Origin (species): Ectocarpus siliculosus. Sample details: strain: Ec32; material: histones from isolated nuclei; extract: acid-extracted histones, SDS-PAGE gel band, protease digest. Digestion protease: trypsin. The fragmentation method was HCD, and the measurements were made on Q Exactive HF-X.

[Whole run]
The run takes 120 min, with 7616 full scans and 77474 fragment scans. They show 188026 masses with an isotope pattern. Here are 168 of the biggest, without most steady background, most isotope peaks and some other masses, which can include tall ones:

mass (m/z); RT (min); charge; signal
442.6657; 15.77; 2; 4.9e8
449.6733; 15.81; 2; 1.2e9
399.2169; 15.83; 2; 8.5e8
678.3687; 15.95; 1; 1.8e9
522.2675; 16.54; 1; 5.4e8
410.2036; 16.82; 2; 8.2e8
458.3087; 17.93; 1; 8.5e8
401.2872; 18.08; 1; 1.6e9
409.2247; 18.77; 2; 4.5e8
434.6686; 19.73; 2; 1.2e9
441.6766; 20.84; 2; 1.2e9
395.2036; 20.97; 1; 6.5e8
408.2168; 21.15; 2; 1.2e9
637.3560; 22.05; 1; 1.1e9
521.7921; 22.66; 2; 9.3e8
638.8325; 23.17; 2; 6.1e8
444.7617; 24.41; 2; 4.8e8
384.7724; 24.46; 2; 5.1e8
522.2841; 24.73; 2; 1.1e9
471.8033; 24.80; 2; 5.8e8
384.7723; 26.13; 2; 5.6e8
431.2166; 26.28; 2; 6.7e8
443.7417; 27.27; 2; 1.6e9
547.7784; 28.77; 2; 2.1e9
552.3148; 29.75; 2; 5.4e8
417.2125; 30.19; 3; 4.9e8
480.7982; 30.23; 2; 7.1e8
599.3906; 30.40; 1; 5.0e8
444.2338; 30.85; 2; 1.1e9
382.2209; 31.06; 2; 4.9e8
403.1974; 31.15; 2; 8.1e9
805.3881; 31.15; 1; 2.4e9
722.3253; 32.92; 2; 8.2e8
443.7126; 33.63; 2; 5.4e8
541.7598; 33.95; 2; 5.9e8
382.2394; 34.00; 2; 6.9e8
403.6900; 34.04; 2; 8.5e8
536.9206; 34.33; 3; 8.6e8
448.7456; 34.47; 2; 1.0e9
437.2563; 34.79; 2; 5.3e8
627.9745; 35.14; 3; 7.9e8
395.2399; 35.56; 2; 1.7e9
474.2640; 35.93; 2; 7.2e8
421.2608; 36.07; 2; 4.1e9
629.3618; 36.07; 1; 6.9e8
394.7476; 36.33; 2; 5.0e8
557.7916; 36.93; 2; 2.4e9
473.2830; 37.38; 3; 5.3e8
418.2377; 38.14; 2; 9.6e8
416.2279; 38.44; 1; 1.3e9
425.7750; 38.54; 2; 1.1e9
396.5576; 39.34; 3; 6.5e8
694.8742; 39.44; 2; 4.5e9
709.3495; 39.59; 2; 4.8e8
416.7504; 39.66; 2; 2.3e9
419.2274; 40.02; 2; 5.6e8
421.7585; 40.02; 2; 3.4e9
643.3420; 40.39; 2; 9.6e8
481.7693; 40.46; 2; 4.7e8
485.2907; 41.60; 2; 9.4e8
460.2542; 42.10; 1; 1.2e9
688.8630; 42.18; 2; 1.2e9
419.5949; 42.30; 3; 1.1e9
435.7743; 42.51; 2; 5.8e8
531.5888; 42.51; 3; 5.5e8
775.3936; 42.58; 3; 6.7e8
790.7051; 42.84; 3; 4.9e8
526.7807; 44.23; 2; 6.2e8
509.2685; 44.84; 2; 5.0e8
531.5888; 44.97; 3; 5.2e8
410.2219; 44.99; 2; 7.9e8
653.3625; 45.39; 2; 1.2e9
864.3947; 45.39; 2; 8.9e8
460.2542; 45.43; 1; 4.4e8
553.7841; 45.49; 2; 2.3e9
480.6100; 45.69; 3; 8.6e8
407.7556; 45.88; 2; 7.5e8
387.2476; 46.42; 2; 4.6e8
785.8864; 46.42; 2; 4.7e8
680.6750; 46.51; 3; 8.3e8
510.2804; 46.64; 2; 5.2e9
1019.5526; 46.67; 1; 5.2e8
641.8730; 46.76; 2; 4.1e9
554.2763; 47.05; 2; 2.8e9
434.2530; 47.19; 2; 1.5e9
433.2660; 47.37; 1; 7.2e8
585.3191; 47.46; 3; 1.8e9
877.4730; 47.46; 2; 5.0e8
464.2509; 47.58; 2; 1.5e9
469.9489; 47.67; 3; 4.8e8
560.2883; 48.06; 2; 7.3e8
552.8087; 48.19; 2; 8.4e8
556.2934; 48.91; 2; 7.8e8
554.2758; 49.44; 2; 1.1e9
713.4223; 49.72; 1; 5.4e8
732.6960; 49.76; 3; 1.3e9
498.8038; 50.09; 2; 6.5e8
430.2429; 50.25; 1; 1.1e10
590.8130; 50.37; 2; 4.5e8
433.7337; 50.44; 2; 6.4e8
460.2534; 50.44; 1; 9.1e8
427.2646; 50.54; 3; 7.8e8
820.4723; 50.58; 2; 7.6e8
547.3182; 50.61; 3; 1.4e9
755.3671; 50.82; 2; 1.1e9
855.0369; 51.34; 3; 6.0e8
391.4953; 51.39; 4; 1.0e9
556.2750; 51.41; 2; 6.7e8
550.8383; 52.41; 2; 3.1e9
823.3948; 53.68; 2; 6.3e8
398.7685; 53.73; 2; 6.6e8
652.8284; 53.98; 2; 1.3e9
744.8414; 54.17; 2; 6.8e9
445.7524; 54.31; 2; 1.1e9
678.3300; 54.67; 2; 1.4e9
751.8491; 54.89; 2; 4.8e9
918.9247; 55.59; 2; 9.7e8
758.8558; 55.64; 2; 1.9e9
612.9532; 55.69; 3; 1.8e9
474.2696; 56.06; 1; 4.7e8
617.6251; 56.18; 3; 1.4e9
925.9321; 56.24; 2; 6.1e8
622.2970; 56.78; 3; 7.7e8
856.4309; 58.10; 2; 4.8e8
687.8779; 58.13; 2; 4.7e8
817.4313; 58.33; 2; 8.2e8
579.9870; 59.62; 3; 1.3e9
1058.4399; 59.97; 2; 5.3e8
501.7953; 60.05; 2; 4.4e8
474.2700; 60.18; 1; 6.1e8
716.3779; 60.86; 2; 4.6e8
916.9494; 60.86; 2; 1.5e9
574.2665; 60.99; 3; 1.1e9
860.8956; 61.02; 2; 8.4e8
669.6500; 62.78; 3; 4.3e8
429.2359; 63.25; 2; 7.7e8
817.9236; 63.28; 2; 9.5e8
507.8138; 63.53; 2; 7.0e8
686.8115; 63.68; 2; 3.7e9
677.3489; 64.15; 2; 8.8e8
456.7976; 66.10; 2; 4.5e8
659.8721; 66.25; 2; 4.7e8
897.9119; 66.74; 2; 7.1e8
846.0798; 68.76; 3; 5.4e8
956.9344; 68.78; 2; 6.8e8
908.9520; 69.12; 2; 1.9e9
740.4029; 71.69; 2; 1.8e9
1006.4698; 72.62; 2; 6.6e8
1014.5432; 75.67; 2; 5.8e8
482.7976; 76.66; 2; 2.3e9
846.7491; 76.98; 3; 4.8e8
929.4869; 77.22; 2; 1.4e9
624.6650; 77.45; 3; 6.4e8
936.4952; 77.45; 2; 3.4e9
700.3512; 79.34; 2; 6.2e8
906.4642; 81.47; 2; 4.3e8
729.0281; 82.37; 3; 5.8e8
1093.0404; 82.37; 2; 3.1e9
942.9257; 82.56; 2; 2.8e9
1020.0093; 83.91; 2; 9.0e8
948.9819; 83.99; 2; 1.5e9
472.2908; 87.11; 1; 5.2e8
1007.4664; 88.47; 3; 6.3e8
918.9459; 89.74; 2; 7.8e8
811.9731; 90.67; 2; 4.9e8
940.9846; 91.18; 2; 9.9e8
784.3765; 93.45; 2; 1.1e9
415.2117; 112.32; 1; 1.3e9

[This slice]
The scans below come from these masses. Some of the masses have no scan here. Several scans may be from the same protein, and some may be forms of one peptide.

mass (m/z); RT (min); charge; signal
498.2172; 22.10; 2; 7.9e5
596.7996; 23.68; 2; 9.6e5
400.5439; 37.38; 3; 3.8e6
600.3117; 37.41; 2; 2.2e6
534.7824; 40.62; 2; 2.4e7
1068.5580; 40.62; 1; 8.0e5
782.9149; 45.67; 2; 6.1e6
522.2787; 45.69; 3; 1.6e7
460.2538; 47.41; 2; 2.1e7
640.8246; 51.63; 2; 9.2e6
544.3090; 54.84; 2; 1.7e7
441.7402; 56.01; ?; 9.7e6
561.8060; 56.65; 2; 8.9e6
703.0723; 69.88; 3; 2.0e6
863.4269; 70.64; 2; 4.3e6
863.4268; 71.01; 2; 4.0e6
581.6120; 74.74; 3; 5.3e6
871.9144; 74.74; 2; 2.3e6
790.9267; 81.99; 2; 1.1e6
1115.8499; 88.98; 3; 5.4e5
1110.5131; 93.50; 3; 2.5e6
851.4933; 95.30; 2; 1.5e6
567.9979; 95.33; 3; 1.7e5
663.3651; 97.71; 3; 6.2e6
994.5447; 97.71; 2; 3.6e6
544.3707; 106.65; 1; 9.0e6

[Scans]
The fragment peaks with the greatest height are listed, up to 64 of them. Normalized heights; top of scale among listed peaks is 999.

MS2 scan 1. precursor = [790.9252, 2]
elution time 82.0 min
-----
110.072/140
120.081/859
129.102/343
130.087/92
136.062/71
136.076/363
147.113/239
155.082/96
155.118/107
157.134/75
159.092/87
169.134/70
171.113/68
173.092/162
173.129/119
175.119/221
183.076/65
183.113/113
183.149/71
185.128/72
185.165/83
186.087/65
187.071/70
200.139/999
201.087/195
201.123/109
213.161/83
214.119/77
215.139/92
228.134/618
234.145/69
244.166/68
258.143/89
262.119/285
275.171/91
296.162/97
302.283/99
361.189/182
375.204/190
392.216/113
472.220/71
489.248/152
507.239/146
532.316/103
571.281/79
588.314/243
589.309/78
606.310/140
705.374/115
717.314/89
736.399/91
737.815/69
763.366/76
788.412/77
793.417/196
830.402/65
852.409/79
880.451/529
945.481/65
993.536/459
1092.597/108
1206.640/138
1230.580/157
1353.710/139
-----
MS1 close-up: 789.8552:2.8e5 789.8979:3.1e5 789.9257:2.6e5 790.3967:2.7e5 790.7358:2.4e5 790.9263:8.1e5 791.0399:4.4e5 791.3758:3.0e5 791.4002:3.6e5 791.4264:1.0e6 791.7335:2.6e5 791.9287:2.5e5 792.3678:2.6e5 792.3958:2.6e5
Shortlist:
1. NIFNVISGGFGTVQK [0.99]
Protein: proton-translocating NAD(P)(+) transhydrogenase (Esi_0072_0041, D8LSE0)
Annotation: a2 200.139, Imm-F 120.081, b2 228.134, y9 880.451, y10 993.536, y1-H2O 129.102, int. FN 262.119, b5 588.314, y1 147.113, y8 793.417, b3 375.204, int. FNV 361.189, b4 489.248, y13 1353.710, y12 1206.640, int. IS-CO 173.129, int. IS-H2O 183.113, int. IS 201.123, y11 1092.597, y5 532.316, y1-NH3 130.087, y2 275.171, y7 736.399, y2-NH3 258.143, int. VI-CO 185.165, int. VI 213.161, b5-NH3 571.281, int. NV 214.119, b4-NH3 472.220

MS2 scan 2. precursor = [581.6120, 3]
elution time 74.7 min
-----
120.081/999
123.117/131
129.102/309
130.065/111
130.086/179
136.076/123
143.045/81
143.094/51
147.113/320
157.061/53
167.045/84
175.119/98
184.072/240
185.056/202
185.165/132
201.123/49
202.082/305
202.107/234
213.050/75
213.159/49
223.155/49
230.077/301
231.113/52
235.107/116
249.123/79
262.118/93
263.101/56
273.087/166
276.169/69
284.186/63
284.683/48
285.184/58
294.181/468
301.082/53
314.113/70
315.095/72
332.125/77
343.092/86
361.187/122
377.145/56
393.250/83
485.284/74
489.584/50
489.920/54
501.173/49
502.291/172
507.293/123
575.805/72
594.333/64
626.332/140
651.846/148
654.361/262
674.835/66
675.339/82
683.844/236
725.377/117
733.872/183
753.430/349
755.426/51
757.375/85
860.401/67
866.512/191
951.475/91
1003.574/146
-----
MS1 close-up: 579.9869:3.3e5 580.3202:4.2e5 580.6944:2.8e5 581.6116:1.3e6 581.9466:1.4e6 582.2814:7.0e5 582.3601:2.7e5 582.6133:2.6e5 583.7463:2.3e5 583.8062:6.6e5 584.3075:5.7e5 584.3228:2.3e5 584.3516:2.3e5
Shortlist:
1. NDFDTM(+15.99)HIVFNVFK [0.99]
Protein: ATP synthase subunit gamma, mitochondrial (Esi_0063_0125, D7G5C6)
Annotation: Imm-F 120.081, y2 294.181, y6 753.430, y1 147.113, y1-H2O 129.102, a2 202.082, b2 230.077, y5 654.361, y11++ 683.844, y7 866.512, y1-NH3 130.086, y8++ 502.291, y11-CH4SO++ 651.846, y8 1003.574, y10++ 626.332, int. IV-CO 185.165, y4 507.293, int. VFN 361.187, y12-CH4SO++ 725.377, int. DF-CO 235.107, int. FN 262.118, y12++ 757.375, y3 393.250, y11-H2O++ isotope 675.339, b2-NH3 213.050, y9++ 575.805, y2-H2O 276.169, y11-H2O++ 674.835, y10-CH4SO++ 594.333, b3 377.145, int. DF 263.101, int. IV 213.159, int. DTM(+15.99)H 501.173

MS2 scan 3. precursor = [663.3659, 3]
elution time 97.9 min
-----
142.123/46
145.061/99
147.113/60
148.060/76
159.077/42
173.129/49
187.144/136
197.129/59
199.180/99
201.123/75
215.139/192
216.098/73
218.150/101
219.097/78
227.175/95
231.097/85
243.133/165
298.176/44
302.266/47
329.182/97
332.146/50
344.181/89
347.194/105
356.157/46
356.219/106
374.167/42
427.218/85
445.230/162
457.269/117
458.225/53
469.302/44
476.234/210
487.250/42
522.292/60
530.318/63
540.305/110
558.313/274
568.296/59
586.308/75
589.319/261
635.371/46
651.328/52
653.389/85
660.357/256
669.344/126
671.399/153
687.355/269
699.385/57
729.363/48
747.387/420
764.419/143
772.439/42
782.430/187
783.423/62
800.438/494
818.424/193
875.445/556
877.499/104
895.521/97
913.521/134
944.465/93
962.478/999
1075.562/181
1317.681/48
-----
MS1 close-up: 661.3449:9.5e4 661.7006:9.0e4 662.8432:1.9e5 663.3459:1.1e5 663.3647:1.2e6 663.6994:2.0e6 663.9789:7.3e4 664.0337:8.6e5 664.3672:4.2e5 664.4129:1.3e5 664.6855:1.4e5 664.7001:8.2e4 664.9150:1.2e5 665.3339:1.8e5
Shortlist:
1. ITTELIEIISGASALEEAK [0.99]
Protein: ATP synthase subunit gamma, mitochondrial (Esi_0063_0125, D7G5C6)
Annotation: y10 962.478, y9 875.445, b7 800.438, y7 747.387, b5 558.313, y5 589.319, y6 660.357, y4 476.234, y8 818.424, b2 215.139, b7-H2O 782.430, y11 1075.562, int. EL 243.133, b4 445.230, b6 671.399, a2 187.144, b8 913.521, int. TELI 457.269, b5-H2O 540.305, int. ELI 356.219, y3 347.194, y2 218.150, int. LI-CO 199.180, int. SG 145.061, y3-H2O 329.182, b8-H2O 895.521, int. LI 227.175, y10-H2O 944.465, int. TEL 344.181, b6-H2O 653.389, b4-H2O 427.218, int. TE 231.097, y12-NH3++ 586.308, y2-NH3 201.123, int. SGA 216.098, a5 530.318, y1 147.113, b2-H2O 197.129, y4-H2O 458.225, int. TTE 332.146, y13 1317.681, b3-H2O 298.176, int. LIEI 469.302, y15++ 772.439, int. AS 159.077

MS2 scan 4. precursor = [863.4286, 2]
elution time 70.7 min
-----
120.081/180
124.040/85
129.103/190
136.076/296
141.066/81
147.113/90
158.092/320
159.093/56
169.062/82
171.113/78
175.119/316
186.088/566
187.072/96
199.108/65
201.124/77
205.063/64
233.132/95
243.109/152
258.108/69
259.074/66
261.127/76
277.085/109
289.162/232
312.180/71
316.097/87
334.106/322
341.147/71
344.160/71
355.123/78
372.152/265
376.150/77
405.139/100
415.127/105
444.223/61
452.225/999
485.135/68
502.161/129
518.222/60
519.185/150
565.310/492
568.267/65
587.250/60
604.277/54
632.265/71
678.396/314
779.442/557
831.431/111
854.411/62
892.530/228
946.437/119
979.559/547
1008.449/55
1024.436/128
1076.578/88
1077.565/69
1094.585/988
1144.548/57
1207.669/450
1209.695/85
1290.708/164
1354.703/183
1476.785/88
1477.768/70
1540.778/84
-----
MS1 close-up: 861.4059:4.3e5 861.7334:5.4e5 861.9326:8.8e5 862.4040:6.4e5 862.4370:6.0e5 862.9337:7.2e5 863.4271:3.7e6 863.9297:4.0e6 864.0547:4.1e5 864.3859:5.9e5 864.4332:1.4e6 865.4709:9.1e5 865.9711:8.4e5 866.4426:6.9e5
Shortlist:
1. NAGEM(+15.99)IDSLTLIYNR [0.99]
Protein: ATP synthase subunit gamma, mitochondrial (Esi_0063_0125, D7G5C6)
Annotation: y3 452.225, y9 1094.585, b2 186.088, y6 779.442, y8 979.559, y4 565.310, y10 1207.669, int. GEM(+15.99) 334.106, a2 158.092, y1 175.119, y5 678.396, Imm-Y 136.076, b4 372.152, y2 289.162, y7 892.530, y11 1354.703, y11-CH4SO 1290.708, b3 243.109, b5 519.185, b5-NH3 502.161, precursor-CH4SO++ 831.431, int. EM(+15.99) 277.085, int. GE 187.072, int. M(+15.99)I-CO 233.132, y9-H2O 1076.578, int. GEM(+15.99)-H2O 316.097, y13 1540.778, b2-NH3 169.062, b4-NH3 355.123, int. SL 201.124, int. M(+15.99)I 261.127, int. AGE 258.108, y9-NH3 1077.565, int. EM(+15.99)-H2O 259.074

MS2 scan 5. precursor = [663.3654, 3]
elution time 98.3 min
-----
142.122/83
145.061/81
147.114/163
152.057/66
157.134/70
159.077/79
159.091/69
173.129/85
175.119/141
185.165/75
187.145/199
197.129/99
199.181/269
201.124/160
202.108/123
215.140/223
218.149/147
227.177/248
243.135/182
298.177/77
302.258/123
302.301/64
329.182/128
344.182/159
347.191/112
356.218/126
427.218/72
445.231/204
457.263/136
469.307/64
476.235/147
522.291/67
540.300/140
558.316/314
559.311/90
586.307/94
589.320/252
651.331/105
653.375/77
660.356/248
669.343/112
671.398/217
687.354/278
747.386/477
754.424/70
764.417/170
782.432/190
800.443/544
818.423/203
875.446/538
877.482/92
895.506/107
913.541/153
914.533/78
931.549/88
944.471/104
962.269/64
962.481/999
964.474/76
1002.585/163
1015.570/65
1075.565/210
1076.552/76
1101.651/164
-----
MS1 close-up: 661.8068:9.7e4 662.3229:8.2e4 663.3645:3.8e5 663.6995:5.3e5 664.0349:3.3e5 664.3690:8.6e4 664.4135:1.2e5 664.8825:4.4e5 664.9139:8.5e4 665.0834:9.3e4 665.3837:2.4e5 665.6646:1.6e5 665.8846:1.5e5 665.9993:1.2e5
The same precursor as scan 3 and at about the same time. Recurring here: scan 3's y4, y5, y6, y7, y8, y9, y10 and y11.
Shortlist:
1. ITTELIEIISGASALEEAK [0.99]
Protein: ATP synthase subunit gamma, mitochondrial (Esi_0063_0125, D7G5C6)
Annotation: y10 962.481, b7 800.443, y9 875.446, y7 747.386, b5 558.316, int. LI-CO 199.181, y5 589.320, y6 660.356, int. LI 227.177, b2 215.140, b6 671.398, y11 1075.565, b4 445.231, y8 818.423, a2 187.145, b7-H2O 782.432, int. EL 243.135, y1 147.114, y2-NH3 201.124, int. TEL 344.182, y2 218.149, y4 476.235, b5-H2O 540.300, int. TELI 457.263, y3-H2O 329.182, int. ELI 356.218, y3 347.191, b8-H2O 895.506, y10-H2O 944.471, b2-H2O 197.129, y12-NH3++ 586.307, int. SG 145.061, int. AS 159.077, b3-H2O 298.177, b4-H2O 427.218

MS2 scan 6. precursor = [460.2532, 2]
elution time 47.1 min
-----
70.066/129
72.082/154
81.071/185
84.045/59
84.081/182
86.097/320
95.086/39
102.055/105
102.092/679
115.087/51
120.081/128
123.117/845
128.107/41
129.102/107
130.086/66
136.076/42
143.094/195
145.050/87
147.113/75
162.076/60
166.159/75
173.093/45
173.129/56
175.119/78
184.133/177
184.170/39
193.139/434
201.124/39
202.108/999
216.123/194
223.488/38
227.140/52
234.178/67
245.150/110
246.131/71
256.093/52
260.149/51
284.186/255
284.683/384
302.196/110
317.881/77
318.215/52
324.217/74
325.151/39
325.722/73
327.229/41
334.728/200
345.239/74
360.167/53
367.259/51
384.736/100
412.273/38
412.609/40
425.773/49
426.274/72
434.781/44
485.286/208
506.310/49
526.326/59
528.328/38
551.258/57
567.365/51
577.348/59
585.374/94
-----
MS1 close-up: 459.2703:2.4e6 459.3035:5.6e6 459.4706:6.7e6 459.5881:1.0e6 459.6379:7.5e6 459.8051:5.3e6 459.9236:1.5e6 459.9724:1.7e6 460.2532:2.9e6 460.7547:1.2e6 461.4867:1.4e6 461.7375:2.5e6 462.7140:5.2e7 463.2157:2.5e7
Shortlist:
1. EAAAALFAR [0.90]
Protein: proton-translocating NAD(P)(+) transhydrogenase (Esi_0072_0041, D8LSE0)
Annotation: Imm-L/I 86.097, Imm-F 120.081, a1 102.055, y1 175.119, Imm-E-H2O 84.045, y5 577.348, y4 506.310, a2 173.093, b4-H2O 325.151

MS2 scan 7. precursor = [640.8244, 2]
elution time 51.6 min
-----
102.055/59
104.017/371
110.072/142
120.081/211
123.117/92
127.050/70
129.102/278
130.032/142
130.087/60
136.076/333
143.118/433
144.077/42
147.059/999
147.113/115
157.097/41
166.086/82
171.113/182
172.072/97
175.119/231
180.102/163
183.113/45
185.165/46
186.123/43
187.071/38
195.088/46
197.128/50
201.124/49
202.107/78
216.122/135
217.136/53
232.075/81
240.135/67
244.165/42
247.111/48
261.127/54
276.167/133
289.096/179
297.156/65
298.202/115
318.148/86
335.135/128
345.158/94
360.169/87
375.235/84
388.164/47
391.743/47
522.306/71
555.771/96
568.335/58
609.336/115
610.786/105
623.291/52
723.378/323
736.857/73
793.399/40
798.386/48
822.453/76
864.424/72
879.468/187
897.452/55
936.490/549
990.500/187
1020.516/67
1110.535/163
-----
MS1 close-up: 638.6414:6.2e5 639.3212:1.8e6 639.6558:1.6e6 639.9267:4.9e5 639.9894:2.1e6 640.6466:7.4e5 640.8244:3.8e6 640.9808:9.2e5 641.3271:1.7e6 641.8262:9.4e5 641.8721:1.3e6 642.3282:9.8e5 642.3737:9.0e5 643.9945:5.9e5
Shortlist:
1. GLC(+71.04)GGVNSFVTR [0.90]
Protein: ATP synthase subunit gamma, mitochondrial (Esi_0063_0125, D7G5C6)
Annotation: y9 936.490, a2 143.118, y6 723.378, y1 175.119, Imm-F 120.081, y8 879.468, b2 171.113, int. C(+71.04)GG 289.096, y10 1110.535, y2 276.167, y5 609.336, y10++ 555.771, b3 345.158, y3 375.235, y7 822.453, y4 522.306, int. C(+71.04)GGV 388.164

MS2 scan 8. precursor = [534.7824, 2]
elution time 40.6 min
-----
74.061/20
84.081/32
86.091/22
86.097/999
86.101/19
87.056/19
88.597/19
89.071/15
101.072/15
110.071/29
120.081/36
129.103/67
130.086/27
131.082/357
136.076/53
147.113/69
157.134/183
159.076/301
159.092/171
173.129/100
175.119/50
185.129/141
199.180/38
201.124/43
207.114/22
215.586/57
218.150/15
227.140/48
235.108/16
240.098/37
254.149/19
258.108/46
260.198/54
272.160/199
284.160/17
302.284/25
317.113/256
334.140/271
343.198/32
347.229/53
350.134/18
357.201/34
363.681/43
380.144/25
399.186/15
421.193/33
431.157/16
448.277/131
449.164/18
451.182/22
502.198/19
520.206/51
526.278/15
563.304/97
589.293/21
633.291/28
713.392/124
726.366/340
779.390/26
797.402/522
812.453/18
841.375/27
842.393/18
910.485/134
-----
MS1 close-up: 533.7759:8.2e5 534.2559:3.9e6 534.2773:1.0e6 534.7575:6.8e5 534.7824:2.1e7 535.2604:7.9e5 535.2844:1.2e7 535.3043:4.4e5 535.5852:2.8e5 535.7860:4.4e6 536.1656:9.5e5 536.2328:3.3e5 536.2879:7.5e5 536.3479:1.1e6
Shortlist:
1. SAIAYDTSIK [0.99]
Protein: ATP synthase subunit gamma, mitochondrial (Esi_0063_0125, D7G5C6)
Annotation: Imm-L/I 86.097, y7 797.402, a2 131.082, y6 726.366, b2 159.076, b3 272.160, int. AI-CO 157.134, int. AI 185.129, y8 910.485, y4 448.277, int. SI-CO 173.129, y5 563.304, y1 147.113, y1-H2O 129.103, y2 260.198, y3 347.229, Imm-Y 136.076, int. SI 201.124, b4 343.198, Imm-K-NH3 84.081, y1-NH3 130.086, y7-H2O 779.390, int. YDT 380.144, int. AYDT 451.182, int. AY-CO 207.114, Imm-T 74.061, b3-H2O 254.149, int. AYD 350.134, int. AY 235.108

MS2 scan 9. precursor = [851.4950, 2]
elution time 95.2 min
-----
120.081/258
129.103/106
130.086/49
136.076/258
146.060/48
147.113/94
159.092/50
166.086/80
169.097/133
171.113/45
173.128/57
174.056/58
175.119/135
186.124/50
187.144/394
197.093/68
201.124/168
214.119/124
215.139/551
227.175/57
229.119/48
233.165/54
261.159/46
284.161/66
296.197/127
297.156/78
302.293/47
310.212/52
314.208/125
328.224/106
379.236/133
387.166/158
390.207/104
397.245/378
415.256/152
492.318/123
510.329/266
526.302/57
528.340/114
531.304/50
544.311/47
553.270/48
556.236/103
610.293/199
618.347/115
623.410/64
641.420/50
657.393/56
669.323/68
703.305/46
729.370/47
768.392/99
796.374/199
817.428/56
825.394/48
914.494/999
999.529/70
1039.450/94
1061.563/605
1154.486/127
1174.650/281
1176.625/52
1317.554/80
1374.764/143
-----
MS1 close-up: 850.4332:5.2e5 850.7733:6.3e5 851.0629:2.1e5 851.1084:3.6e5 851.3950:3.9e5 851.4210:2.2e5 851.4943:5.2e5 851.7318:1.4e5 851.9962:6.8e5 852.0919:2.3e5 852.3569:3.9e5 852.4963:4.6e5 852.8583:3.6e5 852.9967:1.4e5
Shortlist:
1. TLISLLFPAQSGDLVK [0.99]
Protein: proton-translocating NAD(P)(+) transhydrogenase (Esi_0072_0041, D8LSE0)
Annotation: y9 914.494, y10 1061.563, b2 215.139, a2 187.144, b4-H2O 397.245, y11 1174.650, b5-H2O 510.329, Imm-F 120.081, int. IS 201.124, b4 415.256, y13 1374.764, int. PA 169.097, int. LIS-H2O 296.197, int. LIS 314.208, y6 618.347, b5 528.340, b3 328.224, y1-H2O 129.103, int. PAQSGD 556.236, y1 147.113, int. PAQ 297.156, b6-H2O 623.410, int. IS-CO 173.128, int. LI 227.175, int. LF-CO 233.165, b3-H2O 310.212, b6 641.420, y1-NH3 130.086, int. DL 229.119, int. LF 261.159

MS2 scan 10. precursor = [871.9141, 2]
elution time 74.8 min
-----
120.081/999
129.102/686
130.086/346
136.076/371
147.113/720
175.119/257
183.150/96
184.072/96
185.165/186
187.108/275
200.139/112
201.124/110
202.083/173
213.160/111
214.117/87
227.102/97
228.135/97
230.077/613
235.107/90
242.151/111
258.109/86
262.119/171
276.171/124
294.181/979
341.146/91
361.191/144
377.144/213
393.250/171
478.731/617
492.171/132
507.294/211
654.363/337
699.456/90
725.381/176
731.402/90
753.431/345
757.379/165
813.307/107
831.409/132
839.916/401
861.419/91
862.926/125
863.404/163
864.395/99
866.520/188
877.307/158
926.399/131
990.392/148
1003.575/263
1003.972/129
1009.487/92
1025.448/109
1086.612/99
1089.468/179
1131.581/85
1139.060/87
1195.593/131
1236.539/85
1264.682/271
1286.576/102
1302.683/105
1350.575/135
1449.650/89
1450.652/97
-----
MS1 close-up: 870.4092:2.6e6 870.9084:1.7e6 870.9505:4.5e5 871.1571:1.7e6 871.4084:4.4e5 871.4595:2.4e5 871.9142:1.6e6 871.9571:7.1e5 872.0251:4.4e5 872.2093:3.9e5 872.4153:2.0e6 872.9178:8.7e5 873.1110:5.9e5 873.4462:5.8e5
The same neutral mass as scan 2, in a different charge state and at about the same time. Shared peaks include scan 2's y2, y3, y4, y5, y6, y7, y8 and y12++.
Shortlist:
1. NDFDTM(+15.99)HIVFNVFK [0.99]
Protein: ATP synthase subunit gamma, mitochondrial (Esi_0063_0125, D7G5C6)
Annotation: Imm-F 120.081, y2 294.181, y1 147.113, y1-H2O 129.102, b2 230.077, precursor-CH4SO++ 839.916, y1-NH3 130.086, y6 753.431, y5 654.363, y8 1003.575, b3 377.144, y4 507.294, y7 866.520, int. IV-CO 185.165, b9 1089.468, y12-CH4SO++ 725.381, a2 202.083, int. FN 262.119, y3 393.250, y12++ 757.379, precursor-NH3++ 863.404, b7 877.307, b8 990.392, b11 1350.575, b4 492.171, b8-CH4SO 926.399, y2-H2O 276.171, int. IV 213.160, y11-CH4SO 1302.683, b11-CH4SO 1286.576, y9-CH4SO 1086.612, b12 isotope 1450.652, b12 1449.650, int. NV 214.117, b10 1236.539

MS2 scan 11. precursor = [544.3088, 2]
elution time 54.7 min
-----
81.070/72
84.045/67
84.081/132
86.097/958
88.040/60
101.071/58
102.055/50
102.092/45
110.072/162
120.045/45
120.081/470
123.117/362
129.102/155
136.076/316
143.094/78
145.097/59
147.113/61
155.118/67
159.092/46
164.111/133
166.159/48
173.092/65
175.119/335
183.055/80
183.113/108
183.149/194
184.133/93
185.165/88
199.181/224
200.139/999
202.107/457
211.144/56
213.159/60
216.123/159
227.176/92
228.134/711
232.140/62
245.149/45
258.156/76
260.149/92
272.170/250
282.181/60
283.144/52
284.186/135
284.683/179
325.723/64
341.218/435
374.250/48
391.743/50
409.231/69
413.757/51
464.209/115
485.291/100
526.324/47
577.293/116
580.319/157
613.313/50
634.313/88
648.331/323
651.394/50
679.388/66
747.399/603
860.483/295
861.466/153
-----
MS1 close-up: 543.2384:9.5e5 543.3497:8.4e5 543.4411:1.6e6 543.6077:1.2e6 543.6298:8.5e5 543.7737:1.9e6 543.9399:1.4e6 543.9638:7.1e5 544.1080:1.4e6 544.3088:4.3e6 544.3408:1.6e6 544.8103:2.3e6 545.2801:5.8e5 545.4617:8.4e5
Shortlist:
1. NLIVAISSDR [0.99]
Protein: ATP synthase subunit gamma, mitochondrial (Esi_0063_0125, D7G5C6)
Annotation: a2 200.139, Imm-L/I 86.097, b2 228.134, y7 747.399, b3 341.218, y1 175.119, y6 648.331, y8 860.483, int. LI-CO 199.181, y5 577.293, y4 464.209, int. LI 227.176, int. IV-CO 185.165, Imm-D 88.040, int. IV 213.159

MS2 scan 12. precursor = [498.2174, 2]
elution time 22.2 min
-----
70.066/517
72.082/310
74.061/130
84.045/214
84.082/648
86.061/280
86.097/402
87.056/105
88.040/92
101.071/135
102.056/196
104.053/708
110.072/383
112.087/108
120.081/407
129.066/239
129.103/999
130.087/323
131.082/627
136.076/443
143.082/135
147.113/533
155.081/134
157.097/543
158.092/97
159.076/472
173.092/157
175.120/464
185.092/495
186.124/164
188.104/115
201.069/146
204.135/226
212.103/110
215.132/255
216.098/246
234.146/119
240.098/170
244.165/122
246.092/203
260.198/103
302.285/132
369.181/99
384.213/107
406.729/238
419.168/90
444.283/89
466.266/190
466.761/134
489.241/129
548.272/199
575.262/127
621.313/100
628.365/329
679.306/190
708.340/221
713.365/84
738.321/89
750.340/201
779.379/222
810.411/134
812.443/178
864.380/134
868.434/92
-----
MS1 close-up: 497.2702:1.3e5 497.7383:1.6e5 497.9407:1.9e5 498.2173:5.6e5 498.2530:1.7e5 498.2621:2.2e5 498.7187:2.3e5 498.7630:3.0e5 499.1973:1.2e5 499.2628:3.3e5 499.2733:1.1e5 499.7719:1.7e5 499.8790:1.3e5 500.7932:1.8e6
Shortlist:
1. MNAMENASK [0.99]
Protein: ATP synthase subunit gamma, mitochondrial (Esi_0063_0125, D7G5C6)
Annotation: y1-H2O 129.103, Imm-M 104.053, Imm-K-NH3 84.082, y1 147.113, y1-NH3 130.087, Imm-E-H2O 84.045, b2 246.092, y7 750.340, y5 548.272, Imm-E 102.056, y6 679.306, y8 864.380, y2 234.146, Imm-N 87.056

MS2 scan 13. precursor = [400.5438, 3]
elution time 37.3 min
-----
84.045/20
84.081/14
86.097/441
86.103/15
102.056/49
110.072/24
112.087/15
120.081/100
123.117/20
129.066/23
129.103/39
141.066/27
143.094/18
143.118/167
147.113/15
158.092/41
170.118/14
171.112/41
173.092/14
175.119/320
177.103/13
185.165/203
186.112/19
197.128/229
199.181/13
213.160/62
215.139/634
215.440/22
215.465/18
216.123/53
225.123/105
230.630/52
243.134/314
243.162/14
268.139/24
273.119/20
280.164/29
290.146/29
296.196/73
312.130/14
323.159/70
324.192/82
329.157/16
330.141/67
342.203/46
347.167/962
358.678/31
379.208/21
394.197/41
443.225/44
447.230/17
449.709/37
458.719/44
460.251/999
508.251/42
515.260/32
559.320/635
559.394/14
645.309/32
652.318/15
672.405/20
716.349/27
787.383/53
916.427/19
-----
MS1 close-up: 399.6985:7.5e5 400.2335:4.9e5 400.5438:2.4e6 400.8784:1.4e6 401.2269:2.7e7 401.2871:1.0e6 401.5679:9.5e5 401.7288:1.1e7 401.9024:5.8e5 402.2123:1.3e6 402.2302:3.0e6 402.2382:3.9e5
Shortlist:
1. AVIEAAHEFGR [0.99]
Protein: proton-translocating NAD(P)(+) transhydrogenase (Esi_0072_0041, D8LSE0)
Annotation: Imm-L/I 86.097, y1 175.119, a2 143.118, Imm-F 120.081, int. VIE-H2O 324.192, y5++ 323.159, y7 787.383, Imm-E 102.056, int. VIE 342.203, y8++ 458.719, y4 508.251, b2 171.112, y7++ 394.197, y1-NH3 158.092, y8-H2O++ 449.709, y5 645.309, y9++ 515.260, y6++ 358.678, y6 716.349, Imm-H 110.072, y3 379.208, Imm-E-H2O 84.045, y8 916.427, Imm-R-NH3 112.087

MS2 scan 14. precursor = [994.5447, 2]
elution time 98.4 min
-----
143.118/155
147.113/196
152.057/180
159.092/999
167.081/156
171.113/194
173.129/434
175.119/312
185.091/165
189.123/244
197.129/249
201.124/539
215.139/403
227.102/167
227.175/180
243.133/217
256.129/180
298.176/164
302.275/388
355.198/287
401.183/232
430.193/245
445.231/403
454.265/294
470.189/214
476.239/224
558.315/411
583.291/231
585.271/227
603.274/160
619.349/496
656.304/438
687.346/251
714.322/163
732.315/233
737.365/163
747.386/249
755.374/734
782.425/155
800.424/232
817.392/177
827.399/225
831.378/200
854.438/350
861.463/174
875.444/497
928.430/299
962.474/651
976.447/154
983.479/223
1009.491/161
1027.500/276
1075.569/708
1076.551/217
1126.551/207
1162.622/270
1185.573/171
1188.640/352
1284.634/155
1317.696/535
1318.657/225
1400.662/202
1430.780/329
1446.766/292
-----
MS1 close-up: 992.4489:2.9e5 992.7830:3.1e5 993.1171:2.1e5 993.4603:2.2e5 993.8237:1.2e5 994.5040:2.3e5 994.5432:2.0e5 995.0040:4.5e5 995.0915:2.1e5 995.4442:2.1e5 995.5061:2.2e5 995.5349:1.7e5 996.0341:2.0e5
The same neutral mass as scan 5, at another charge and at about the same time. Recurring here: that scan's b5, b7, y1, y4, y7, y9, y10 and y11.
Shortlist:
1. ITTELIEIISGASALEEAK [0.99]
Protein: ATP synthase subunit gamma, mitochondrial (Esi_0063_0125, D7G5C6)
Annotation: y11 1075.569, y10 962.474, y2-NH3 201.124, y13 1317.696, y9 875.444, b5 558.315, b2 215.139, b4 445.231, y12 1188.640, y14 1430.780, b2-H2O 197.129, y7 747.386, b7 800.424, y4 476.239, y1 147.113, b3-H2O 298.176, b7-H2O 782.425

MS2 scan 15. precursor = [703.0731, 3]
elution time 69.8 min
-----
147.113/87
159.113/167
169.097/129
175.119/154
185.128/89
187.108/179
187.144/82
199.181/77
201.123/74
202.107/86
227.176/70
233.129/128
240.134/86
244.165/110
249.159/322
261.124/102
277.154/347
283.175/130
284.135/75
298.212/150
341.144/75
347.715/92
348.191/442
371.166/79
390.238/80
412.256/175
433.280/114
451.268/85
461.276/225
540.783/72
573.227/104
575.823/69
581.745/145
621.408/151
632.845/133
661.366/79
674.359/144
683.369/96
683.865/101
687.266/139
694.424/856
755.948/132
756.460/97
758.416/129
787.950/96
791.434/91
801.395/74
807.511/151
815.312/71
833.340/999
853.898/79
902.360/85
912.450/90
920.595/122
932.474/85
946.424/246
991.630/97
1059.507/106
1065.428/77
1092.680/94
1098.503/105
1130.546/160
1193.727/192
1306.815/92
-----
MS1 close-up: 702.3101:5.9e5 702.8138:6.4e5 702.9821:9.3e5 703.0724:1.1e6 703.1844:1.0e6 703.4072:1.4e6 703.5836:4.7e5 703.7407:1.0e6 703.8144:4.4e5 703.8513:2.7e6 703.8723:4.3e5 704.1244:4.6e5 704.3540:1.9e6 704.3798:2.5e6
Shortlist:
1. VSADSDIIITTALIPGKPAPK [0.99]
Protein: proton-translocating NAD(P)(+) transhydrogenase (Esi_0072_0041, D8LSE0)
Annotation: y7 694.424, y12 1193.727, b2 187.108, y4 412.256, a2 159.113, y8 807.511, int. ALI 298.212, int. PGK 283.175, b2-H2O 169.097, y9 920.595, y2 244.165, y10 991.630, y11 1092.680, y7++ 347.715, y13 1306.815, y1 147.113, b3-H2O 240.134, int. PGKPA 451.268, b8 801.395

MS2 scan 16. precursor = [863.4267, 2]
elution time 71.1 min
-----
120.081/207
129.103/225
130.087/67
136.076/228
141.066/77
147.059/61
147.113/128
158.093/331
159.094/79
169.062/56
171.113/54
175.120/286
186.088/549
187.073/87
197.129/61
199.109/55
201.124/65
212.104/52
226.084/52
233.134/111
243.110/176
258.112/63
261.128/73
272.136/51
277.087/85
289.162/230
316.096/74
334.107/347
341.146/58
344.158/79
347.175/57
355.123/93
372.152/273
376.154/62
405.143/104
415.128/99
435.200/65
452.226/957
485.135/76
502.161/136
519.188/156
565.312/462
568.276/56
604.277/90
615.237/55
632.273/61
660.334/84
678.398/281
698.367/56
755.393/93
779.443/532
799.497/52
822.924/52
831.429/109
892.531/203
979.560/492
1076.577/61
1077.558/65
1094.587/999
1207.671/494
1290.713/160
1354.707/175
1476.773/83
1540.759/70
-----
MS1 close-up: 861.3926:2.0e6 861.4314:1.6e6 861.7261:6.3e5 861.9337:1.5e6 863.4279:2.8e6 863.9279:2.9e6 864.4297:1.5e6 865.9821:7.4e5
The same precursor as scan 4 and at about the same time. The peaks in common include that scan's y5, y6, y7, y8, y9, y10, y11 and y13.
Shortlist:
1. NAGEM(+15.99)IDSLTLIYNR [0.99]
Protein: ATP synthase subunit gamma, mitochondrial (Esi_0063_0125, D7G5C6)
Annotation: y9 1094.587, y3 452.226, b2 186.088, y6 779.443, y10 1207.671, y8 979.560, y4 565.312, int. GEM(+15.99) 334.107, a2 158.093, y1 175.120, y5 678.398, b4 372.152, y2 289.162, Imm-Y 136.076, y7 892.531, b3 243.110, y11 1354.707, y11-CH4SO 1290.713, b5 519.188, b5-NH3 502.161, int. M(+15.99)I-CO 233.134, precursor-CH4SO++ 831.429, int. AGEM(+15.99) 405.143, b4-NH3 355.123, a6 604.277, int. GE 187.073, int. EM(+15.99) 277.087, y13-CH4SO 1476.773, a4 344.158, int. GEM(+15.99)-H2O 316.096, int. M(+15.99)I 261.128, y13 1540.759, y9-NH3 1077.558, y3-NH3 435.200, int. SL 201.124, int. M(+15.99)ID 376.154, b6 632.273, y9-H2O 1076.577, b2-NH3 169.062, b6-CH4SO 568.276, b3-NH3 226.084, y2-NH3 272.136

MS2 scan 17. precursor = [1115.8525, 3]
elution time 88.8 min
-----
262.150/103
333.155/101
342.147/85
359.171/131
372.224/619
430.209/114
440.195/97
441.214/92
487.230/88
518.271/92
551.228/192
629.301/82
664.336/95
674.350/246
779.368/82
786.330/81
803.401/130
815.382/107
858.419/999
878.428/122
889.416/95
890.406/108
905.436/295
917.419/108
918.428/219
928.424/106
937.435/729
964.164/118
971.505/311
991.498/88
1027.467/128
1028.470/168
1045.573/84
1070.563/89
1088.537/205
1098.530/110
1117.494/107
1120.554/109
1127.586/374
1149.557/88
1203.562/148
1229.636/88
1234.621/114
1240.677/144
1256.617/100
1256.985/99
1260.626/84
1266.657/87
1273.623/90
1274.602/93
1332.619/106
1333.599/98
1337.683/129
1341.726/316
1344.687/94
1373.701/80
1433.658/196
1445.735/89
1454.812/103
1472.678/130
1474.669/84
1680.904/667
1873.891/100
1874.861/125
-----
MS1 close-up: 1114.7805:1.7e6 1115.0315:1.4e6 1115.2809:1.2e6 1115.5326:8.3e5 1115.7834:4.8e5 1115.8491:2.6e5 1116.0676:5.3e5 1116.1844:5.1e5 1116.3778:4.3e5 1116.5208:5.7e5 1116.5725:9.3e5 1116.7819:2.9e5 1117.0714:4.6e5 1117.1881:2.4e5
Shortlist:
1. AQPFNAWTAELNEPPM(+15.99)VTEDGIDTSGWPQK [0.90]
Protein: ATP synthase subunit gamma, mitochondrial (Esi_0063_0125, D7G5C6)
Annotation: y17++ 937.435, y3 372.224, y17-CH4SO++ 905.436, y8 918.428, y10 1088.537, y13 1433.658, y11 1203.562, int. PFN 359.171, b13 1472.678, y7 803.401, int. PFNA 430.209, b7 815.382, y12 1332.619, y17-H2O++ 928.424, int. FNA 333.155, int. PPM(+15.99)V 441.214, int. QPFN 487.230, int. PPM(+15.99) 342.147, b6 629.301
Likely interfering peptide: AM(+15.99)FGQPEITLGVIPGWGGTQR (2+), giving y5 518.271, b5 551.228, y8 858.419, b8 890.406, y9 971.505, y12 1240.677, b12 1260.626, y13 1341.726, y14 1454.812, y16 1680.904

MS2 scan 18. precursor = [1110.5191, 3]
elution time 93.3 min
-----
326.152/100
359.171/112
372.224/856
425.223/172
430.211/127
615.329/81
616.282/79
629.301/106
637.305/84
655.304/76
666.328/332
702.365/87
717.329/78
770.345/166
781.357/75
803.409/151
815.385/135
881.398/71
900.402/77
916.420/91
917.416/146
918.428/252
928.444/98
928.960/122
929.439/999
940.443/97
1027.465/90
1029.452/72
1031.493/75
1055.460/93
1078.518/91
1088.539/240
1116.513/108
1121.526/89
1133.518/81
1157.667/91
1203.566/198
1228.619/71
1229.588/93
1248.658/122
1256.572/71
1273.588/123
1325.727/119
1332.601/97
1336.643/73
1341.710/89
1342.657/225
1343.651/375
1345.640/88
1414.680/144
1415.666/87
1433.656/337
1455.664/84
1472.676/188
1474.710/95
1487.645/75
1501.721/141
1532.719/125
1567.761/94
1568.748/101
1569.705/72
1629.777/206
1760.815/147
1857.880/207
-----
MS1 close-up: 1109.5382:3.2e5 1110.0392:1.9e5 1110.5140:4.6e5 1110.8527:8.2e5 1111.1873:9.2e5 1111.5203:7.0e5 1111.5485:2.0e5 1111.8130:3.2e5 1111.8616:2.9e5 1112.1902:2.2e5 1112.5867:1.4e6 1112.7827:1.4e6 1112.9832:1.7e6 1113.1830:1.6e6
Compared with scan 17, this peptide measures about 16.00 Da lighter. Shared peaks include scan 17's b13, y3, y7, y8, y10, y11, y12 and y13. Shifted by that mass, divided by the ion's charge: that scan's y17++ to 929.439.
Shortlist:
1. AQPFNAWTAELNEPPMVTEDGIDTSGWPQK [0.99]
Protein: ATP synthase subunit gamma, mitochondrial (Esi_0063_0125, D7G5C6)
Annotation: y17++ 929.439, y3 372.224, b12 1343.651, y13 1433.656, y8 918.428, y10 1088.539, y17 1857.880, y29++ 1629.777, y11 1203.566, b13 1472.676, int. PPMV 425.223, y7 803.409, y16 1760.815, b7 815.385, int. PFNA 430.211, y14 1532.719, int. PFN 359.171, b10 1116.513, b6 629.301, int. PPM 326.152, y12 1332.601, b11 1229.588, b8 916.420, y13-H2O 1415.666, y6 702.365, b13-NH3 1455.664, y5 615.329, y13++ 717.329, b14 1569.705

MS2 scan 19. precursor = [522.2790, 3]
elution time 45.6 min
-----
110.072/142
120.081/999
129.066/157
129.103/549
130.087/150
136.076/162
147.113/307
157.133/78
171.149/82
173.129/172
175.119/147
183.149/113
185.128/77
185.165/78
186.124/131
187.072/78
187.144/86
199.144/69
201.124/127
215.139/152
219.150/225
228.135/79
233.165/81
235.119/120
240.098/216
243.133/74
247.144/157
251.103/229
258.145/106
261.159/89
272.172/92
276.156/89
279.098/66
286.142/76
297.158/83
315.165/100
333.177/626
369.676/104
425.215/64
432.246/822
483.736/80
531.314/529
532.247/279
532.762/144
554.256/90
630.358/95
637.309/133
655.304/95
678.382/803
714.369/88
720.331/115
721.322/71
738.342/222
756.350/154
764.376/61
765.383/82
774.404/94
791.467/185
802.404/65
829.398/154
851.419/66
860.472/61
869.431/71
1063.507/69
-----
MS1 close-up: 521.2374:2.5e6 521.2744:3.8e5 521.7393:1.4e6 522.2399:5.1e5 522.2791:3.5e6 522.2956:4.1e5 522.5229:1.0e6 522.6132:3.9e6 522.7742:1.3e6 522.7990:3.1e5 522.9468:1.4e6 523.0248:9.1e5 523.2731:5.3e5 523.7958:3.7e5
Shortlist:
1. EQGKETTLFVVGEK [0.99]
Protein: ATP synthase subunit gamma, mitochondrial (Esi_0063_0125, D7G5C6)
Annotation: Imm-F 120.081, y4 432.246, y6 678.382, y3 333.177, y1-H2O 129.103, y5 531.314, y1 147.113, int. FV-CO 219.150, b2-H2O 240.098, y7 791.467, int. FV 247.144, b7-H2O 756.350, int. TL 215.139, y1-NH3 130.087, int. GK 186.124, y2-H2O 258.145, y3-H2O 315.165, b6-H2O 655.304, b5-H2O 554.256, int. LF 261.159, y2 276.156, int. TL-CO 187.144, int. VV-CO 171.149, int. LF-CO 233.165, int. GE 187.072, int. VGE 286.142, b8-H2O 869.431, int. VV 199.144, b4-H2O 425.215

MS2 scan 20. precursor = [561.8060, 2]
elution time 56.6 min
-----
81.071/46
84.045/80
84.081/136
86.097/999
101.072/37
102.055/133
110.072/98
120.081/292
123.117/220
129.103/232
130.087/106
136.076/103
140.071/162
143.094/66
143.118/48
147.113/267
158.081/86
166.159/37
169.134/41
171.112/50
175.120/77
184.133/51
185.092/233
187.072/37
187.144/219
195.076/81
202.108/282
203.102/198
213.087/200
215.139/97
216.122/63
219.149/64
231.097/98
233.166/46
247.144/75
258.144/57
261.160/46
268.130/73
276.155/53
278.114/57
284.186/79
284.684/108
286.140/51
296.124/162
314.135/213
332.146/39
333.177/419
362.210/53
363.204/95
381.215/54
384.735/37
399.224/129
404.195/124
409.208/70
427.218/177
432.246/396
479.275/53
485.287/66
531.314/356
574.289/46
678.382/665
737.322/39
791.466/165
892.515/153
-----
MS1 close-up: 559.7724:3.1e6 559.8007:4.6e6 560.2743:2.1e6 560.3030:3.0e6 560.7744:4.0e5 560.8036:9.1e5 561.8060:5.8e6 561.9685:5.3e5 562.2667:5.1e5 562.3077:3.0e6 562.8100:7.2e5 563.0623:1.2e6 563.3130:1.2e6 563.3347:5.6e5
Relative to scan 19, this peptide measures about 442.22 Da lighter. The peaks in common include that scan's y1, y2, y3, y4, y5, y6 and y7.
Shortlist:
1. ETTLFVVGEK [0.99]
Protein: ATP synthase subunit gamma, mitochondrial (Esi_0063_0125, D7G5C6)
Annotation: Imm-L/I 86.097, y6 678.382, y3 333.177, y4 432.246, y5 531.314, Imm-F 120.081, y1 147.113, y1-H2O 129.103, int. TL-CO 187.144, b3-H2O 314.135, b2-H2O 213.087, a2 203.102, b4-H2O 427.218, y7 791.466, y8 892.515, Imm-K-NH3 84.081, a1 102.055, y1-NH3 130.087, b2 231.097, int. TL 215.139, Imm-E-H2O 84.045, int. FV 247.144, int. VGE-H2O 268.130, int. FV-CO 219.149, y2-H2O 258.144, y2 276.155, int. TLF 362.210, int. VGE 286.140, int. LF-CO 233.166, b5-H2O 574.289, int. LF 261.160, b3 332.146, int. GE 187.072

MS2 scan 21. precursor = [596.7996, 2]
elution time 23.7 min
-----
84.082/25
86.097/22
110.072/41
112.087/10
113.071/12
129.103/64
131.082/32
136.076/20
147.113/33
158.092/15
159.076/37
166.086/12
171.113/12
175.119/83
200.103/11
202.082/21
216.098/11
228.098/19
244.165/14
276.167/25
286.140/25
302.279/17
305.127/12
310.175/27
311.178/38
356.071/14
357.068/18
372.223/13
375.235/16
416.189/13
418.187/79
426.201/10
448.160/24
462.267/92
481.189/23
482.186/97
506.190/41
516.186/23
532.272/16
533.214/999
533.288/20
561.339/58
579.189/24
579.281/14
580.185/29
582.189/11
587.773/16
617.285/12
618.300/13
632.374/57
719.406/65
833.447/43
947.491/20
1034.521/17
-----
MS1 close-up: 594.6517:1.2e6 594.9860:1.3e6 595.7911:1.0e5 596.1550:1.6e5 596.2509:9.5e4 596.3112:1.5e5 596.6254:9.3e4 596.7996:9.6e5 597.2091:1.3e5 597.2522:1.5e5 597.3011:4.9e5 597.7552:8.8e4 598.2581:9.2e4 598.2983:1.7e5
Shortlist:
1. GTSNNSAVSVTR [0.99]
Protein: C3H1-type domain-containing protein (Esi_0433_0005, D7G139)
Annotation: y4 462.267, y1 175.119, y7 719.406, y5 561.339, y6 632.374, y8 833.447, b2 159.076, a2 131.082, y2 276.167, y9 947.491, b3-H2O 228.098, y10 1034.521, y3 375.235, y1-NH3 158.092, Imm-R-NH3 112.087

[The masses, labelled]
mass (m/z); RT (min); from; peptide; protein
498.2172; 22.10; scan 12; MNAMENASK; ATP synthase subunit gamma, mitochondrial (D7G5C6)
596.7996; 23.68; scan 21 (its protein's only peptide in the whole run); GTSNNSAVSVTR; C3H1-type domain-containing protein (D7G139) (rests on one peptide)
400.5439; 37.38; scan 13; AVIEAAHEFGR; proton-translocating NAD(P)(+) transhydrogenase (D8LSE0)
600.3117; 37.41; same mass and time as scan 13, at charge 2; AVIEAAHEFGR; proton-translocating NAD(P)(+) transhydrogenase (D8LSE0)
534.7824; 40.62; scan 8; SAIAYDTSIK; ATP synthase subunit gamma, mitochondrial (D7G5C6)
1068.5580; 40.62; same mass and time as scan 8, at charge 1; SAIAYDTSIK; ATP synthase subunit gamma, mitochondrial (D7G5C6)
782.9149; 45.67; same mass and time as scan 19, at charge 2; EQGKETTLFVVGEK; ATP synthase subunit gamma, mitochondrial (D7G5C6)
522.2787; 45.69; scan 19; EQGKETTLFVVGEK; ATP synthase subunit gamma, mitochondrial (D7G5C6)
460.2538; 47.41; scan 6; EAAAALFAR; proton-translocating NAD(P)(+) transhydrogenase (D8LSE0)
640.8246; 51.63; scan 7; GLC(+71.04)GGVNSFVTR; ATP synthase subunit gamma, mitochondrial (D7G5C6)
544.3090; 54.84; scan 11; NLIVAISSDR; ATP synthase subunit gamma, mitochondrial (D7G5C6)
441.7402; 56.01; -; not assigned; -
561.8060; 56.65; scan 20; ETTLFVVGEK; ATP synthase subunit gamma, mitochondrial (D7G5C6)
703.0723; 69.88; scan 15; VSADSDIIITTALIPGKPAPK; proton-translocating NAD(P)(+) transhydrogenase (D8LSE0)
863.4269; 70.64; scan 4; NAGEM(+15.99)IDSLTLIYNR; ATP synthase subunit gamma, mitochondrial (D7G5C6)
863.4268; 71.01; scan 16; NAGEM(+15.99)IDSLTLIYNR; ATP synthase subunit gamma, mitochondrial (D7G5C6)
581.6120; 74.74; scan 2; NDFDTM(+15.99)HIVFNVFK; ATP synthase subunit gamma, mitochondrial (D7G5C6)
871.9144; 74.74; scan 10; NDFDTM(+15.99)HIVFNVFK; ATP synthase subunit gamma, mitochondrial (D7G5C6)
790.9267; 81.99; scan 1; NIFNVISGGFGTVQK; proton-translocating NAD(P)(+) transhydrogenase (D8LSE0)
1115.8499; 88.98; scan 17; AQPFNAWTAELNEPPM(+15.99)VTEDGIDTSGWPQK; ATP synthase subunit gamma, mitochondrial (D7G5C6)
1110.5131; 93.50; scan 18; AQPFNAWTAELNEPPMVTEDGIDTSGWPQK; ATP synthase subunit gamma, mitochondrial (D7G5C6)
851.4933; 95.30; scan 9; TLISLLFPAQSGDLVK; proton-translocating NAD(P)(+) transhydrogenase (D8LSE0)
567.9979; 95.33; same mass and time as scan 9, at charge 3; TLISLLFPAQSGDLVK; proton-translocating NAD(P)(+) transhydrogenase (D8LSE0)
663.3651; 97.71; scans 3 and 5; ITTELIEIISGASALEEAK; ATP synthase subunit gamma, mitochondrial (D7G5C6)
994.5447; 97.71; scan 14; ITTELIEIISGASALEEAK; ATP synthase subunit gamma, mitochondrial (D7G5C6)
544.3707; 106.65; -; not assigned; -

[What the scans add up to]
- Scans 1, 6, 9, 13 and 15: 5 peptides of proton-translocating NAD(P)(+) transhydrogenase (Esi_0072_0041, D8LSE0). These scans cover residues 63-78, 117-127, 212-241 and 782-796 of its 882 residues.
- Scans 2, 3, 4, 5, 7, 8, 10, 11, 12, 14, 16, 17, 18, 19 and 20: 10 peptides of ATP synthase subunit gamma, mitochondrial (Esi_0063_0125, D7G5C6). These scans cover residues 65-116, 127-140, 179-202, 258-281 and 287-305 of its 305 residues.